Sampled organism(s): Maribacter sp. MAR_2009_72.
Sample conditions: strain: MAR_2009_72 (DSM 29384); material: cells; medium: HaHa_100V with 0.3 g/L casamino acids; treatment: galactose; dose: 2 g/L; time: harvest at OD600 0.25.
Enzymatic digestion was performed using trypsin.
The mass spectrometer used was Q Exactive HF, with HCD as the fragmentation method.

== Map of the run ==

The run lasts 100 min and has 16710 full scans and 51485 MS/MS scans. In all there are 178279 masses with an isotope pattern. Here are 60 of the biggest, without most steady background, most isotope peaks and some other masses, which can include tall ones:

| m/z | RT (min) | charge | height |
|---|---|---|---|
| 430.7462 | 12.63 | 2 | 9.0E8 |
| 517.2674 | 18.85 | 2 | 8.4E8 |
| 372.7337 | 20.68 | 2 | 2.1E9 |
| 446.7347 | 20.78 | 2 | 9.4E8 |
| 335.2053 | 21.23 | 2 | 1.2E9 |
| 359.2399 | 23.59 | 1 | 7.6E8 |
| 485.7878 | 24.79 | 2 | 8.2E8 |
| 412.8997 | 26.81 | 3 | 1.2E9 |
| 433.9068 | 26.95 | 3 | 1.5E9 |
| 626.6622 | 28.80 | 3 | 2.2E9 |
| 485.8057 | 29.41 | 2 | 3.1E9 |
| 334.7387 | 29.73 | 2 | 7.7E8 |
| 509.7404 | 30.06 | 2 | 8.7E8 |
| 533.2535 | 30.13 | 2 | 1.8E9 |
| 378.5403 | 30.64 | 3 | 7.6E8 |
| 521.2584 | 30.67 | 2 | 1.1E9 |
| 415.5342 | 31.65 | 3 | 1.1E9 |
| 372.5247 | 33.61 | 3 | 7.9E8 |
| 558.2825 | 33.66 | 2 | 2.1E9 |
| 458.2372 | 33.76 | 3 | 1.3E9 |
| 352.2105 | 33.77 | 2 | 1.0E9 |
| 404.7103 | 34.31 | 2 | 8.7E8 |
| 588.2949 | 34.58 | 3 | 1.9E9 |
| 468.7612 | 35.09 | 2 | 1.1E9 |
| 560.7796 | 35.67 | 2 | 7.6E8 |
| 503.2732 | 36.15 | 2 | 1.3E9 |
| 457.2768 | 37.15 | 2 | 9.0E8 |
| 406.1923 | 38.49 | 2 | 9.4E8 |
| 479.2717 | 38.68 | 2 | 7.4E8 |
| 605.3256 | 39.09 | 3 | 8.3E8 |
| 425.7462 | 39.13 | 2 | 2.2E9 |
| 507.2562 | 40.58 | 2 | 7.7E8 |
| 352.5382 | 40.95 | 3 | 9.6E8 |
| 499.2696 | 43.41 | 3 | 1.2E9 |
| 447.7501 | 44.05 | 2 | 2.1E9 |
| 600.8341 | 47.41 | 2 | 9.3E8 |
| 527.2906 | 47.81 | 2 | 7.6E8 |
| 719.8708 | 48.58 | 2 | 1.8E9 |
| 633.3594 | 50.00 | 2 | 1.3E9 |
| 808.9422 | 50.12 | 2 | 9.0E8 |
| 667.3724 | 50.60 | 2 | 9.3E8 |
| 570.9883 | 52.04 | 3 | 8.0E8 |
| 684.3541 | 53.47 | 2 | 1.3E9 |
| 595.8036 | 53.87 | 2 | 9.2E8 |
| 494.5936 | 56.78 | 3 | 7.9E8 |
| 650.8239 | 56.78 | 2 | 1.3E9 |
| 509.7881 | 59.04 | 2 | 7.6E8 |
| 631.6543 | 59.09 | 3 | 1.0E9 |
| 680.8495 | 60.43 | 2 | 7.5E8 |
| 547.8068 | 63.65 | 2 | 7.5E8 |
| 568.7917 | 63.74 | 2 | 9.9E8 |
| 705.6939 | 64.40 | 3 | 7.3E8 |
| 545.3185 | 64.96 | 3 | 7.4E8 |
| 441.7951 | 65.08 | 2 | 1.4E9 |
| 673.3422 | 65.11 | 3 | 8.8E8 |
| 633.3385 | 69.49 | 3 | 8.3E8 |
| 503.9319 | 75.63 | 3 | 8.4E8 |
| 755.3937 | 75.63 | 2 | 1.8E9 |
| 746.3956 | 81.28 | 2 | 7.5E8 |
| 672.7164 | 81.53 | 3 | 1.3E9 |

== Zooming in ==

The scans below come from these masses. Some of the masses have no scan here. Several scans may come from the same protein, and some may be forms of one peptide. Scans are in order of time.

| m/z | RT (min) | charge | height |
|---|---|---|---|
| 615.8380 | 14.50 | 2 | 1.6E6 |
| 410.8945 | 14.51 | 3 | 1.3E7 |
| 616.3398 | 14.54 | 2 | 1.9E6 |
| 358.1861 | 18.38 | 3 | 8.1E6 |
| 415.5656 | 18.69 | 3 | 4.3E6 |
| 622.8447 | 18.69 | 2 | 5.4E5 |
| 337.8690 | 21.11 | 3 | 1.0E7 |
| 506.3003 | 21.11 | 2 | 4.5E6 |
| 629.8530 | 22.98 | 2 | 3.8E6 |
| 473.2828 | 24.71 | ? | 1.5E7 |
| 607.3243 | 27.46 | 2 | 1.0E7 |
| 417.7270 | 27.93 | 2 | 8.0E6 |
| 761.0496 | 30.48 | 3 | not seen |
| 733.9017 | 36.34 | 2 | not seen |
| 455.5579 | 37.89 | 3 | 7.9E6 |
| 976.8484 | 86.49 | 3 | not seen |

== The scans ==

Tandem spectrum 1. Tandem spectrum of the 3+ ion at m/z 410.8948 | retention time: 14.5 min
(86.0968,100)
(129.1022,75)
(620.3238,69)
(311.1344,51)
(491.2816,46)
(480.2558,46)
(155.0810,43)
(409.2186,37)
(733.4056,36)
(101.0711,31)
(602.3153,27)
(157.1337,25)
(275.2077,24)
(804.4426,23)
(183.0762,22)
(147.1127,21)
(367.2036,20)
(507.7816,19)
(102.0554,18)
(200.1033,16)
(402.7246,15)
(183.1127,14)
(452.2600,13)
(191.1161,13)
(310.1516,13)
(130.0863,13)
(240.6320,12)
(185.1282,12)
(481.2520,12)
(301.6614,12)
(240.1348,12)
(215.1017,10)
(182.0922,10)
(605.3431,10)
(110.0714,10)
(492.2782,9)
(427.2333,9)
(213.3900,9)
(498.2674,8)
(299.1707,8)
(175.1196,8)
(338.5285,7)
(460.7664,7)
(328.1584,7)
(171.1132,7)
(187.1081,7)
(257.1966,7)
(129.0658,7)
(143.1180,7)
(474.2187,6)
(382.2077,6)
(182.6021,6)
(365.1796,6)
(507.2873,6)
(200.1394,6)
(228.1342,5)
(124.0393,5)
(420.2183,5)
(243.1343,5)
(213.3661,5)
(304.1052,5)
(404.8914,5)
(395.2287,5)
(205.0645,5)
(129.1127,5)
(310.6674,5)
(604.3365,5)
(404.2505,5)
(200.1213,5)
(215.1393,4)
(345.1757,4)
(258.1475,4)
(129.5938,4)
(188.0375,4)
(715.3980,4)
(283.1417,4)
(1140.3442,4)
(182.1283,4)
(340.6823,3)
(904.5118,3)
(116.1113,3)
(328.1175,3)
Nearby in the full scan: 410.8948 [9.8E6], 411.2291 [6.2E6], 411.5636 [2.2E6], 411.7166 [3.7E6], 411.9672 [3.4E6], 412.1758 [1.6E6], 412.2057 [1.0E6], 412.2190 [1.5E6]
Shortlist: {"QAQVAIESEKK": "99%"}
Peaks accounted for: 147.1127 -> y1, 275.2077 -> y2, 404.2505 -> y3, 491.2816 -> y4, 620.3238 -> y5, 310.6674 -> y5++, 733.4056 -> y6, 367.2036 -> y6++, 804.4426 -> y7, 402.7246 -> y7++, 452.2600 -> y8++, 200.1033 -> b2, 328.1584 -> b3, 427.2333 -> b4, 498.2674 -> b5, 129.1022 -> y1-H2O, 130.0863 -> y1-NH3, 257.1966 -> y2-H2O, 129.5938 -> y2-NH3++, 602.3153 -> y5-H2O, 301.6614 -> y5-H2O++, 715.3980 -> y6-H2O, 507.2873 -> y9-H2O++, 507.7816 -> y9-NH3++, 182.0922 -> b2-H2O, 183.0762 -> b2-NH3, 310.1516 -> b3-H2O, 311.1344 -> b3-NH3, 409.2186 -> b4-H2O, 480.2558 -> b5-H2O, 101.0711 -> a1, 404.8914 -> parent-H2O+++, 143.1180 -> int. VA-CO, 157.1337 -> int. AI-CO, 171.1132 -> int. VA, 185.1282 -> int. AI, 200.1394 -> int. QV-CO, 215.1393 -> int. IE-CO, 228.1342 -> int. QV, 243.1343 -> int. IE, 299.1707 -> int. AQV, 345.1757 -> int. SEK, 474.2187 -> int. ESEK, 86.0968 -> imm(L/I), 102.0554 -> imm(E)

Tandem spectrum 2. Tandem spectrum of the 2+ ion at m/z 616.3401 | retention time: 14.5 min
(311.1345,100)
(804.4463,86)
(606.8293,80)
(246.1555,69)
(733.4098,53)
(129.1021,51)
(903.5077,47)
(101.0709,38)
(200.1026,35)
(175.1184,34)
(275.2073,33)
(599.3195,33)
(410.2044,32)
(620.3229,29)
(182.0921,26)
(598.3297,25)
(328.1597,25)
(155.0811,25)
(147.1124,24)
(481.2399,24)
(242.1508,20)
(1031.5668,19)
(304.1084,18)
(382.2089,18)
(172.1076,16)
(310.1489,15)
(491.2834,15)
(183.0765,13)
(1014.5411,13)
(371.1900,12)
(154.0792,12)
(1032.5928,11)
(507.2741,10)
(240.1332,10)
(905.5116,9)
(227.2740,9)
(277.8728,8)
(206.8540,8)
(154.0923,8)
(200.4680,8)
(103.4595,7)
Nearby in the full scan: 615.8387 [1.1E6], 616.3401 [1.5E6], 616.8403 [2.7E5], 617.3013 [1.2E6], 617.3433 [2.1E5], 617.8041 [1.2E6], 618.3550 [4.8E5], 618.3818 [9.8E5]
Shortlist: {"QAQVAIESEKK picked at isotope +1": "99%"}
Peaks accounted for: 147.1124 -> y1, 275.2073 -> y2, 491.2834 -> y4, 620.3229 -> y5, 733.4098 -> y6, 804.4463 -> y7, 903.5077 -> y8, 1031.5668 -> y9, 200.1026 -> b2, 328.1597 -> b3, 129.1021 -> y1-H2O, 1014.5411 -> y9-NH3, 182.0921 -> b2-H2O, 183.0765 -> b2-NH3, 310.1489 -> b3-H2O, 311.1345 -> b3-NH3, 410.2044 -> b4-NH3, 481.2399 -> b5-NH3, 101.0709 -> a1, 172.1076 -> a2, 606.8293 -> parent-H2O++

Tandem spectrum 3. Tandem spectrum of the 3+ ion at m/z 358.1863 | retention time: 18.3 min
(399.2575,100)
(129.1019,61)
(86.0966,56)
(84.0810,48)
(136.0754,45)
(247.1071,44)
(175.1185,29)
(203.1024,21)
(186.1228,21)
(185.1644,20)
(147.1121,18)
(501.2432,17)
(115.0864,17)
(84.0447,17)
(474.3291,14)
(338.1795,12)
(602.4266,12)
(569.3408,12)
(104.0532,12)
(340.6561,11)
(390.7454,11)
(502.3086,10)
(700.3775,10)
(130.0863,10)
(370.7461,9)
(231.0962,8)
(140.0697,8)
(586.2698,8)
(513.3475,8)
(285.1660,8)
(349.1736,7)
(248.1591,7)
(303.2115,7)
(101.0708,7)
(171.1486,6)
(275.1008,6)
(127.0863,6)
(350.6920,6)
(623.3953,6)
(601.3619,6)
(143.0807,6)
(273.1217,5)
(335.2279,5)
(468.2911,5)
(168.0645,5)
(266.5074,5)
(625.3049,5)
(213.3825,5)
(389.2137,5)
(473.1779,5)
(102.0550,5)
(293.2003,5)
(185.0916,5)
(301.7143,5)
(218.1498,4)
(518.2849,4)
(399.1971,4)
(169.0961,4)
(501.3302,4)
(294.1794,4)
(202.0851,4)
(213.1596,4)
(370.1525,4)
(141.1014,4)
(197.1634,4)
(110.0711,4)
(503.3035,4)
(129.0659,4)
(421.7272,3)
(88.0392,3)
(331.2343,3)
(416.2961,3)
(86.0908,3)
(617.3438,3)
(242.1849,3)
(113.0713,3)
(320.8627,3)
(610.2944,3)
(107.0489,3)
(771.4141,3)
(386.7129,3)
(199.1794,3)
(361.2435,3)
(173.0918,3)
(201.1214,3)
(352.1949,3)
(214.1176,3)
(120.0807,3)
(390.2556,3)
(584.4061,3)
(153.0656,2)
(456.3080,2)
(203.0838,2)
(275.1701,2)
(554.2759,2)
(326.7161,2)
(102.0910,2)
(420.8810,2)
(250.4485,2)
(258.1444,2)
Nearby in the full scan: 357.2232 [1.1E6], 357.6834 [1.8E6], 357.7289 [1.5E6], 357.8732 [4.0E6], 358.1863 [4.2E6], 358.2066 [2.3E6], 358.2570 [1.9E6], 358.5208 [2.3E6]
Shortlist: {"TEAAMTHLAK": "99%"}
Peaks accounted for: 147.1121 -> y1, 218.1498 -> y2, 331.2343 -> y3, 468.2911 -> y4, 569.3408 -> y5, 700.3775 -> y6, 350.6920 -> y6++, 771.4141 -> y7, 421.7272 -> y8++, 231.0962 -> b2, 129.1019 -> y1-H2O, 130.0863 -> y1-NH3, 201.1214 -> y2-NH3, 203.1024 -> a2, 84.0447 -> imm(E-H2O), 84.0810 -> imm(K-NH3), 86.0966 -> imm(L/I), 102.0550 -> imm(E), 104.0532 -> imm(M), 110.0711 -> imm(H)

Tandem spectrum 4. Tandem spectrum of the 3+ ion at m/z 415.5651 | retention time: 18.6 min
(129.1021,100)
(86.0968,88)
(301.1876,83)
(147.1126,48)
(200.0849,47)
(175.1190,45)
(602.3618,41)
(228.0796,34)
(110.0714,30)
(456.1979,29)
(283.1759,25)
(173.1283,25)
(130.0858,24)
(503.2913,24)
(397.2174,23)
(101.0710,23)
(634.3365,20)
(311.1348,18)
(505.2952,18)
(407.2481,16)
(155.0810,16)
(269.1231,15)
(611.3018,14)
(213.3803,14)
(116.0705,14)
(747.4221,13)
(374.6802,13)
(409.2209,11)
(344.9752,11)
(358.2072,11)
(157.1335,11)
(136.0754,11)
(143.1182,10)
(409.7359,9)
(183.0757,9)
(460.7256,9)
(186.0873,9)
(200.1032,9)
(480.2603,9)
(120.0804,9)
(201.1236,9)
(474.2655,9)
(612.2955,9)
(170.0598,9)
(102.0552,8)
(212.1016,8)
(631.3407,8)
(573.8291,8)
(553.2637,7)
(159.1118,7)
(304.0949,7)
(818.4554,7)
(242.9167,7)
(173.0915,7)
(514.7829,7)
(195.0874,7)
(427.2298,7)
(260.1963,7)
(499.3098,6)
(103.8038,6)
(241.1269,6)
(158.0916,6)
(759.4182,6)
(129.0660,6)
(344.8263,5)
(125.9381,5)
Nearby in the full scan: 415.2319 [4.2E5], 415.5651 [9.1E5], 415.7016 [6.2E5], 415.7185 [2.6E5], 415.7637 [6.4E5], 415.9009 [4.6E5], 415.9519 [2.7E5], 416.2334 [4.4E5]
Against scan 1, the neutral mass is about 14.01 Da heavier. Recurring here: scan 1's b2, b4 and y1. Moved by the same mass, divided by the ion's charge: scan 1's y4 to 505.2952, y5 to 634.3365, y6 to 747.4221, y7 to 818.4554, y7++ to 409.7359.
Shortlist: {"QAQVAIESE(me)KK": "85%", "another sequence or form": "15%"}
Peaks accounted for: 147.1126 -> y1, 505.2952 -> y4, 634.3365 -> y5, 747.4221 -> y6, 818.4554 -> y7, 409.7359 -> y7++, 200.1032 -> b2, 427.2298 -> b4, 129.1021 -> y1-H2O, 130.0858 -> y1-NH3, 201.1236 -> y3-NH3++, 514.7829 -> y9-NH3++, 183.0757 -> b2-NH3, 311.1348 -> b3-NH3, 409.2209 -> b4-H2O, 480.2603 -> b5-H2O, 101.0710 -> a1, 86.0968 -> imm(L/I), 102.0552 -> imm(E)

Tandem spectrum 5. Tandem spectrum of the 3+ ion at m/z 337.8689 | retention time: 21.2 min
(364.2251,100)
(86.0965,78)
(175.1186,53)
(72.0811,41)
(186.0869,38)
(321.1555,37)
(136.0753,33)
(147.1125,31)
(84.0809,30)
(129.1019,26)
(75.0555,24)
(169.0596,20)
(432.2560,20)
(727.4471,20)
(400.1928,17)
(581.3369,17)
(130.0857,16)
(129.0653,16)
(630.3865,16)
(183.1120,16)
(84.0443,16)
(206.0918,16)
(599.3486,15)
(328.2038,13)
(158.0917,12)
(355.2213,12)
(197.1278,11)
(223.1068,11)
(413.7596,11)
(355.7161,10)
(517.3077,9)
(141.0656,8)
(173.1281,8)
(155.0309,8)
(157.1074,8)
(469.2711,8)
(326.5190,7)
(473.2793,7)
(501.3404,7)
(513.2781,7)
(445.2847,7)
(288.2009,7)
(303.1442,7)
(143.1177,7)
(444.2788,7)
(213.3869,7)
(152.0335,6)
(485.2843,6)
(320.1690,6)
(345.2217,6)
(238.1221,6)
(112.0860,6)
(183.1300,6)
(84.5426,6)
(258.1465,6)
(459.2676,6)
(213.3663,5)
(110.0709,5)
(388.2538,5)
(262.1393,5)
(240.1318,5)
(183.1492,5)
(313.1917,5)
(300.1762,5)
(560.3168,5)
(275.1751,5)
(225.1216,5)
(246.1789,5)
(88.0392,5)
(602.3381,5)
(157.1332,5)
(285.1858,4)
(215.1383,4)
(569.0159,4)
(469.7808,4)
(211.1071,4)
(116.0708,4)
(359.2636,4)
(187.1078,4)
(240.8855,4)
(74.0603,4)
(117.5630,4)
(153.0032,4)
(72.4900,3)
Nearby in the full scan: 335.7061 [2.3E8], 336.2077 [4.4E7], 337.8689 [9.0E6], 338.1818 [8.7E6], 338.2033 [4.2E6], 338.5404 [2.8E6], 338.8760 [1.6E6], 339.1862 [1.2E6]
Shortlist: {"GQVPLRVDK": "99%"}
Peaks accounted for: 147.1125 -> y1, 74.0603 -> y1++, 262.1393 -> y2, 517.3077 -> y4, 630.3865 -> y5, 727.4471 -> y6, 364.2251 -> y6++, 413.7596 -> y7++, 186.0869 -> b2, 129.1019 -> y1-H2O, 130.0857 -> y1-NH3, 355.2213 -> y6-H2O++, 355.7161 -> y6-NH3++, 469.2711 -> y8-NH3++, 169.0596 -> b2-NH3, 158.0917 -> a2, 581.3369 -> int. PLRVD, 72.0811 -> imm(V), 84.0443 -> imm(Q-NH3), 84.0809 -> imm(K-NH3), 86.0965 -> imm(L/I), 88.0392 -> imm(D), 112.0860 -> imm(R-NH3)

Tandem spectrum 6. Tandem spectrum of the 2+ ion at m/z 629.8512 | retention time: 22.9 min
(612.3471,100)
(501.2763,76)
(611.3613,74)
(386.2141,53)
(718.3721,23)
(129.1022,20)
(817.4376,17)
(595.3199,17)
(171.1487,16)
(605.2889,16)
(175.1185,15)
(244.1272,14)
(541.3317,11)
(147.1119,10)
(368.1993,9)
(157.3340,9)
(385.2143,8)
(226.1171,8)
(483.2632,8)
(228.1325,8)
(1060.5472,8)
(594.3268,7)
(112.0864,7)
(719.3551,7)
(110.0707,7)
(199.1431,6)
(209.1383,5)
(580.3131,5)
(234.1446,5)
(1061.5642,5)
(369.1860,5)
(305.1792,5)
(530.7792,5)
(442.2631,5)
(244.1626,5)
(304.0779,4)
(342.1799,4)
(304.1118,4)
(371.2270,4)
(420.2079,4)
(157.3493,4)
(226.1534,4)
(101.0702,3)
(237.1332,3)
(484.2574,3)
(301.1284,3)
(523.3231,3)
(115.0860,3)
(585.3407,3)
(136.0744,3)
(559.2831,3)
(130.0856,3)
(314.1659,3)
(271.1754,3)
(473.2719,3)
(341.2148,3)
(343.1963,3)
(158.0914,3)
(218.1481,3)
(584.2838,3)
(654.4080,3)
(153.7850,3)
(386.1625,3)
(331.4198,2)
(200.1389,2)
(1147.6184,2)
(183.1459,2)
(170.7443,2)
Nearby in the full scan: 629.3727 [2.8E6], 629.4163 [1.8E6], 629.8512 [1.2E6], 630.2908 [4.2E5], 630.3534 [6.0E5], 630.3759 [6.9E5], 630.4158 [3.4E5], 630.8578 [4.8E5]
Shortlist: {"VVDKVLGQDASK": "99%"}
Peaks accounted for: 147.1119 -> y1, 234.1446 -> y2, 305.1792 -> y3, 420.2079 -> y4, 605.2889 -> y6, 718.3721 -> y7, 817.4376 -> y8, 473.2719 -> y9++, 1060.5472 -> y10, 530.7792 -> y10++, 580.3131 -> y11++, 199.1431 -> b2, 314.1659 -> b3, 442.2631 -> b4, 541.3317 -> b5, 654.4080 -> b6, 129.1022 -> y1-H2O, 130.0856 -> y1-NH3, 523.3231 -> b5-H2O, 171.1487 -> a2, 343.1963 -> int. VDK, 101.0702 -> imm(Q)

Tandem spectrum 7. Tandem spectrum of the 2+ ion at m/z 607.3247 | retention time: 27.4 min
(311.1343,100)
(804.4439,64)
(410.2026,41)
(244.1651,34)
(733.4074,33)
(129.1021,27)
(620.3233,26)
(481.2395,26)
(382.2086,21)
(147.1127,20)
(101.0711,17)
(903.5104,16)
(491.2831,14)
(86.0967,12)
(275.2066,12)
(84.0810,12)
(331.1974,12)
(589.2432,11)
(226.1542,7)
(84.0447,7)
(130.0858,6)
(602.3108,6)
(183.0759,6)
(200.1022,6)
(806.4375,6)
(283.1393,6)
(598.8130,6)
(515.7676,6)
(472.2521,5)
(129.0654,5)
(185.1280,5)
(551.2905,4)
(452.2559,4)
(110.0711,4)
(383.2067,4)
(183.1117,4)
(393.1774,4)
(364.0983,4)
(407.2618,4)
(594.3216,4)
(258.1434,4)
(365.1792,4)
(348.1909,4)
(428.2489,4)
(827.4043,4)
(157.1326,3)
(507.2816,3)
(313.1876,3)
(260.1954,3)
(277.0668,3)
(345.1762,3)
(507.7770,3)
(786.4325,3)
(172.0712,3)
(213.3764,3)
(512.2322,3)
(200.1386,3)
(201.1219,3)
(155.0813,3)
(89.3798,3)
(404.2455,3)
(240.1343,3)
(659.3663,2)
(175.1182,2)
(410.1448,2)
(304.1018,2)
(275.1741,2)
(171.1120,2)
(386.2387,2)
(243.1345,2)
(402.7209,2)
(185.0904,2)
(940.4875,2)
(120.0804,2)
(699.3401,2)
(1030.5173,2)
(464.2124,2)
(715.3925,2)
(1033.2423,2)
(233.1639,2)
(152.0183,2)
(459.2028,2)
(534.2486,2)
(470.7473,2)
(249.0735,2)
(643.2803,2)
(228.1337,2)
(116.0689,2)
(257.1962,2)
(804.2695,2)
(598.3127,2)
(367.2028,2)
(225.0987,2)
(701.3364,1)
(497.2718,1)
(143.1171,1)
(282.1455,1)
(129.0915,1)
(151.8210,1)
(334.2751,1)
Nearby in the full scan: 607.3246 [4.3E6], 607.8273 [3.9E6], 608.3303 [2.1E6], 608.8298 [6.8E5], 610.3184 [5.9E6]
Compared with scan 1, this peptide measures about 17.03 Da lighter. Recurring here: scan 1's y3, y4, y5, y6, y6++, y7, y7++ and y8++. Moved by the same mass: that scan's b2 to 183.0759, b3 to 311.1343, b4 to 410.2026, b5 to 481.2395.
Shortlist: {"(pyro)-QAQVAIESEKK": "99%"}
Peaks accounted for: 147.1127 -> y1, 275.2066 -> y2, 404.2455 -> y3, 491.2831 -> y4, 620.3233 -> y5, 733.4074 -> y6, 367.2028 -> y6++, 804.4439 -> y7, 402.7209 -> y7++, 903.5104 -> y8, 452.2559 -> y8++, 183.0759 -> b2, 311.1343 -> b3, 410.2026 -> b4, 481.2395 -> b5, 594.3216 -> b6, 129.1021 -> y1-H2O, 130.0858 -> y1-NH3, 257.1962 -> y2-H2O, 386.2387 -> y3-H2O, 602.3108 -> y5-H2O, 715.3925 -> y6-H2O, 786.4325 -> y7-H2O, 507.2816 -> y9-H2O++, 507.7770 -> y9-NH3++, 393.1774 -> b4-NH3, 464.2124 -> b5-NH3, 84.0447 -> a1, 155.0813 -> a2, 283.1393 -> a3, 382.2086 -> a4, 598.3127 -> parent-H2O++, 598.8130 -> parent-NH3++, 143.1171 -> int. VA-CO, 157.1326 -> int. AI-CO, 171.1120 -> int. VA, 185.1280 -> int. AI, 200.1022 -> int. AQ, 200.1386 -> int. QV-CO, 228.1337 -> int. QV, 240.1343 -> int. EK-H2O, 243.1345 -> int. IE, 258.1434 -> int. EK, 345.1762 -> int. SEK, 84.0810 -> imm(K-NH3), 86.0967 -> imm(L/I), 101.0711 -> imm(Q)

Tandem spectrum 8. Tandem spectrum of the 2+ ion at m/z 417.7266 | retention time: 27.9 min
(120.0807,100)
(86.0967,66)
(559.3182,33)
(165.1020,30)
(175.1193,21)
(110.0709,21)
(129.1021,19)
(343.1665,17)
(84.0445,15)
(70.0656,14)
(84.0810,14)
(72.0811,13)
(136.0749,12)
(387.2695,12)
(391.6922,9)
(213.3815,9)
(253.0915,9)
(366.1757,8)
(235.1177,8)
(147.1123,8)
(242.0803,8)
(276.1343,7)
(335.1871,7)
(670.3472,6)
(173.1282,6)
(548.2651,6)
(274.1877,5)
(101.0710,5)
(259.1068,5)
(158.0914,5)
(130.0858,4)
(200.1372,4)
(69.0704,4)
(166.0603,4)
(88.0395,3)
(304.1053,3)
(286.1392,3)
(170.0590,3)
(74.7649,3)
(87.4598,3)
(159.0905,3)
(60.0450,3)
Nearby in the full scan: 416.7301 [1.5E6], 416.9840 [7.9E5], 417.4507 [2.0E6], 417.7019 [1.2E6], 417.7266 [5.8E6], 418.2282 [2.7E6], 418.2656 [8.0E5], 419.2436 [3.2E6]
Shortlist: {"FQGDIVR": "60%", "another sequence or form": "40%"}
Peaks accounted for: 175.1193 -> y1, 274.1877 -> y2, 387.2695 -> y3, 559.3182 -> y5, 276.1343 -> b2, 158.0914 -> y1-NH3, 670.3472 -> y6-NH3, 335.1871 -> y6-H2O++, 259.1068 -> b2-NH3, 286.1392 -> int. GDI, 72.0811 -> imm(V), 84.0445 -> imm(Q-NH3), 86.0967 -> imm(L/I), 88.0395 -> imm(D), 101.0710 -> imm(Q), 120.0807 -> imm(F)

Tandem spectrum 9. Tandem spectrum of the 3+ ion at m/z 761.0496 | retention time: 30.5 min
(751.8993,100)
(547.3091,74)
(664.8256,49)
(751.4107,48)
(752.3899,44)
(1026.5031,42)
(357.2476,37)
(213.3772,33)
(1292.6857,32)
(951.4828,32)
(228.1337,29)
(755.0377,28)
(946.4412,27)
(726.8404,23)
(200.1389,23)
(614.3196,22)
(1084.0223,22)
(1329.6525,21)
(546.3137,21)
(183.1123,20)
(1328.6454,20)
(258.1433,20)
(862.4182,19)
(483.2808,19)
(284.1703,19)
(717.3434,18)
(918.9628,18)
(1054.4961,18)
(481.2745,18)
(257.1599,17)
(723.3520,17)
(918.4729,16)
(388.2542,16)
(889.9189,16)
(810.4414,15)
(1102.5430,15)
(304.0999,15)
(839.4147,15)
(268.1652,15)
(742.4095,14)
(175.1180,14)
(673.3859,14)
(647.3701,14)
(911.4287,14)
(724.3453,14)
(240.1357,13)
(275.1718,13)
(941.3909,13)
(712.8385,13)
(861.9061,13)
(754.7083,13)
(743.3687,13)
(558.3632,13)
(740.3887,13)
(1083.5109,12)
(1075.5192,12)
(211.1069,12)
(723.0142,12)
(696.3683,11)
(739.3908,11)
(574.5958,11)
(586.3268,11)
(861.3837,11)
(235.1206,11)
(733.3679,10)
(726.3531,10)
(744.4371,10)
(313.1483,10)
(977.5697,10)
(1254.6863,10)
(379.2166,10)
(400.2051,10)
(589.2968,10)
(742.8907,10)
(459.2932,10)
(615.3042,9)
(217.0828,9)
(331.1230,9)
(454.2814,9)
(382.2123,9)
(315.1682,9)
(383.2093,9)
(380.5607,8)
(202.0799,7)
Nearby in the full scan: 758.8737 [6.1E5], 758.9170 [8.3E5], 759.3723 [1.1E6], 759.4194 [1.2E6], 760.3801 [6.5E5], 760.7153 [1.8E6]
Shortlist: {"INSELKEHPEYEHDVALQK picked at isotope +2": "99%"}
Peaks accounted for: 275.1718 -> y2, 388.2542 -> y3, 459.2932 -> y4, 558.3632 -> y5, 673.3859 -> y6, 810.4414 -> y7, 1102.5430 -> y9, 1328.6454 -> y11, 664.8256 -> y11++, 733.3679 -> y12++, 918.4729 -> y15++, 1026.5031 -> y17++, 1083.5109 -> y18++, 228.1337 -> b2, 315.1682 -> b3, 951.4828 -> b8, 589.2968 -> b10++, 861.3837 -> b14++, 946.4412 -> b16++, 257.1599 -> y2-H2O, 258.1433 -> y2-NH3, 724.3453 -> y12-H2O++, 211.1069 -> b2-NH3, 726.3531 -> b12-H2O++, 726.8404 -> b12-NH3++, 200.1389 -> a2, 754.7083 -> parent-NH3+++, 331.1230 -> int. NSE, 755.0377 -> parent-NH3+++ isotope, 1329.6525 -> y11 isotope

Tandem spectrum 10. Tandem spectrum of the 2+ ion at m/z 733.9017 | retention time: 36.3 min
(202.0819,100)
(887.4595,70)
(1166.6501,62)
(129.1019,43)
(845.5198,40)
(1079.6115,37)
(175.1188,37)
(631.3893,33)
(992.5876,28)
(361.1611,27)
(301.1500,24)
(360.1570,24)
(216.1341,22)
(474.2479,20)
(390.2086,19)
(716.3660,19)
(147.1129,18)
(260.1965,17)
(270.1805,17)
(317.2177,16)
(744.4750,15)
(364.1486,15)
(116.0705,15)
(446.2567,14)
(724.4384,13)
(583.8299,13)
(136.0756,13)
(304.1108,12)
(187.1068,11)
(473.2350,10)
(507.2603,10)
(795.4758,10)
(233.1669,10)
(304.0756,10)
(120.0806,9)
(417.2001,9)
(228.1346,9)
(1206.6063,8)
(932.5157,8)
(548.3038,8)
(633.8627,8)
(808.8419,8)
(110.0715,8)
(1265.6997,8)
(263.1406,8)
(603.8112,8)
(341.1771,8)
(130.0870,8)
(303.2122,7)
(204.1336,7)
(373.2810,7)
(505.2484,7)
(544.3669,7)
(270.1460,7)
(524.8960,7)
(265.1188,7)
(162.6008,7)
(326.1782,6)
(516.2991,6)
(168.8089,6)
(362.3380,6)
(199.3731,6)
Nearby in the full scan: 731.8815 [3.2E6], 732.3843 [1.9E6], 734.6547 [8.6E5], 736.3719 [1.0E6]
Shortlist: {"SNVSSFTISQIKR": "99%"}
Peaks accounted for: 175.1188 -> y1, 303.2122 -> y2, 631.3893 -> y5, 744.4750 -> y6, 845.5198 -> y7, 992.5876 -> y8, 1079.6115 -> y9, 1166.6501 -> y10, 583.8299 -> y10++, 202.0819 -> b2, 301.1500 -> b3, 120.0806 -> imm(F)

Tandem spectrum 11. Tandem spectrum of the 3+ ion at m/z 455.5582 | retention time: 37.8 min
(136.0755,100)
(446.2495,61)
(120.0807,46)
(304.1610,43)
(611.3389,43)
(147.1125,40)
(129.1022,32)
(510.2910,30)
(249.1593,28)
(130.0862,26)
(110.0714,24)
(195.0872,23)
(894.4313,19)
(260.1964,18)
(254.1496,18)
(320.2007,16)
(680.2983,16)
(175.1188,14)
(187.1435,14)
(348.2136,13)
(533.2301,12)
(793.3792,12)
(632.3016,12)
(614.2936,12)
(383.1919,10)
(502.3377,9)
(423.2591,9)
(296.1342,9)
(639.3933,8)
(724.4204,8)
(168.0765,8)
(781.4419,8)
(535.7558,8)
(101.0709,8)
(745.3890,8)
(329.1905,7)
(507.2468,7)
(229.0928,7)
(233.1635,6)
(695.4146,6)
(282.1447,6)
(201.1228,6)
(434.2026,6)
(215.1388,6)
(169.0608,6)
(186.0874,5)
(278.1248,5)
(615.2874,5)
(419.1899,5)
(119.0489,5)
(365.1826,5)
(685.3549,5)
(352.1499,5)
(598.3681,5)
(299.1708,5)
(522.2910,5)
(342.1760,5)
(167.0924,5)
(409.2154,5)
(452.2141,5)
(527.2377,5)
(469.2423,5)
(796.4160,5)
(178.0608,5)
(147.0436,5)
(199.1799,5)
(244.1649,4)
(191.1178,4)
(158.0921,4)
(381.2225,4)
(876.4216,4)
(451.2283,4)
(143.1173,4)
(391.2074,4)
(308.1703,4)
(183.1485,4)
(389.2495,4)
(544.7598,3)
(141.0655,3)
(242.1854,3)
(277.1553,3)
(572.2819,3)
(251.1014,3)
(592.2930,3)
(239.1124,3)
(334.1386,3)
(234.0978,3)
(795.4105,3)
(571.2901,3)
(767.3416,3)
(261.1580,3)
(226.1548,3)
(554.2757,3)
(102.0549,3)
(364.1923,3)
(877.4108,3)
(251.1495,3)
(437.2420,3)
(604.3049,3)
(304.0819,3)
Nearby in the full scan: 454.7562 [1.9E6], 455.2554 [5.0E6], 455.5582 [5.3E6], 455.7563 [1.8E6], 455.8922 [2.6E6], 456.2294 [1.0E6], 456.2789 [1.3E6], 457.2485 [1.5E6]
Shortlist: {"YIGHTLFNDER": "99%"}
Peaks accounted for: 175.1188 -> y1, 304.1610 -> y2, 419.1899 -> y3, 533.2301 -> y4, 680.2983 -> y5, 793.3792 -> y6, 894.4313 -> y7, 544.7598 -> y9++, 277.1553 -> b2, 572.2819 -> b5, 158.0921 -> y1-NH3, 876.4216 -> y7-H2O, 877.4108 -> y7-NH3, 507.2468 -> y8-H2O++, 535.7558 -> y9-H2O++, 592.2930 -> y10-H2O++, 554.2757 -> b5-H2O, 249.1593 -> a2, 278.1248 -> int. GHT-H2O, 296.1342 -> int. GHT, 308.1703 -> int. IGH, 409.2154 -> int. IGHT, 102.0549 -> imm(E), 110.0714 -> imm(H), 120.0807 -> imm(F), 136.0755 -> imm(Y)

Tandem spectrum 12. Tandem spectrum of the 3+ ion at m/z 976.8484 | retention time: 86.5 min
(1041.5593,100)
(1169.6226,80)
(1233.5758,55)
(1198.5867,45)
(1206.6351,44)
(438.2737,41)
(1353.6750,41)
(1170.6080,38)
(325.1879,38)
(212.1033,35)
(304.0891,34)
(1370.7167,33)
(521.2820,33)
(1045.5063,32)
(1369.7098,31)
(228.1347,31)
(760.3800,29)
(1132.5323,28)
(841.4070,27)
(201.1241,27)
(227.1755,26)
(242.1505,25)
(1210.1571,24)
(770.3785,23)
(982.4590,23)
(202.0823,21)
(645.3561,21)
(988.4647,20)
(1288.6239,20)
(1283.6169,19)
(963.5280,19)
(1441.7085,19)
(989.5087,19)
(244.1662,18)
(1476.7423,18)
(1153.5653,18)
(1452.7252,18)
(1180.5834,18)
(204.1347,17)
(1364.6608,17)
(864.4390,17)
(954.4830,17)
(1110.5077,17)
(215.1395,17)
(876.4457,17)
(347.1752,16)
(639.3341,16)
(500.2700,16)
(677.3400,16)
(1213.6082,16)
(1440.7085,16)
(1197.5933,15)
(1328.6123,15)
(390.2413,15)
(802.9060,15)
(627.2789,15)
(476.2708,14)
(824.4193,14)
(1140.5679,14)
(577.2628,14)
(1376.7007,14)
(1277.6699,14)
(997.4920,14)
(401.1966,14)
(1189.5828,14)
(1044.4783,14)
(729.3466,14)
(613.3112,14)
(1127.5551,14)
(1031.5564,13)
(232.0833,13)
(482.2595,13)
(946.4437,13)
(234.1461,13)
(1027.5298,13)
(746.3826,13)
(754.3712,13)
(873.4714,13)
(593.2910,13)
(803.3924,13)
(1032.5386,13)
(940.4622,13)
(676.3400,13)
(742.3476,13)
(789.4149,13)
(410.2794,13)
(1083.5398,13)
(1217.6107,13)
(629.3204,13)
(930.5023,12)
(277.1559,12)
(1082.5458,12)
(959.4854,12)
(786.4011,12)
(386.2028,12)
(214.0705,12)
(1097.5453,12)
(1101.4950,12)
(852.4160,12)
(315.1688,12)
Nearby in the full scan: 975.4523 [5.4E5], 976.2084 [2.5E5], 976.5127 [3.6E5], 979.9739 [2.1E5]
Shortlist: {"VTFDNVLLLADGSNVTVGAPAIDGAAVEAK picked at isotope +1": "55%", "VTFDNVLLLADGSN(deam)VTVGAPAIDGAAVEAK": "35%"}
Peaks accounted for (top candidate): 645.3561 -> y7, 760.3800 -> y8, 873.4714 -> y9, 1041.5593 -> y11, 521.2820 -> y11++, 1169.6226 -> y13, 201.1241 -> b2, 577.2628 -> b5, 676.3400 -> b6, 789.4149 -> b7, 500.2700 -> y5-NH3, 677.3400 -> b6 isotope

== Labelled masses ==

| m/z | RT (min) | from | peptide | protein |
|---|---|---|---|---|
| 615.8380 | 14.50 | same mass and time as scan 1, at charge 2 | QAQVAIESEKK | - |
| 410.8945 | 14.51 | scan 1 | QAQVAIESEKK | - |
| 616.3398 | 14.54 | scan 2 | QAQVAIESEKK picked at isotope +1 | - |
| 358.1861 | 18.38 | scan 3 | TEAAMTHLAK | Pseudouridine synthase (A0A1H4J962) |
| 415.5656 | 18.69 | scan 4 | QAQVAIESE(me)KK | - |
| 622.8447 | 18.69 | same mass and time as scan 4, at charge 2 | QAQVAIESE(me)KK | - |
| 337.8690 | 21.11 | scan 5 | GQVPLRVDK | Pseudouridine synthase (A0A1H4J962) |
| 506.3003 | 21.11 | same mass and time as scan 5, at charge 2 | GQVPLRVDK | Pseudouridine synthase (A0A1H4J962) |
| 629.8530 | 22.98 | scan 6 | VVDKVLGQDASK | - |
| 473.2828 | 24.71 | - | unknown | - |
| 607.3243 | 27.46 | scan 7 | (pyro)-QAQVAIESEKK | - |
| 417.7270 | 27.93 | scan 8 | FQGDIVR (uncertain) | - |
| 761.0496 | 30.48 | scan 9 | INSELKEHPEYEHDVALQK picked at isotope +2 | - |
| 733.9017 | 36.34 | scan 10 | SNVSSFTISQIKR | - |
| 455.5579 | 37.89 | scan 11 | YIGHTLFNDER | Pseudouridine synthase (A0A1H4J962) |
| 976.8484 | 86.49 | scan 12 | VTFDNVLLLADGSNVTVGAPAIDGAAVEAK picked at isotope +1 (uncertain) | - |

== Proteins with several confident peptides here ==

- Scans 3, 5 and 11: 3 peptides of Pseudouridine synthase (SAMN05192540_0224, A0A1H4J962, Maribacter dokdonensis). These scans cover residues 26-34, 165-174 and 260-270 of its 343 residues.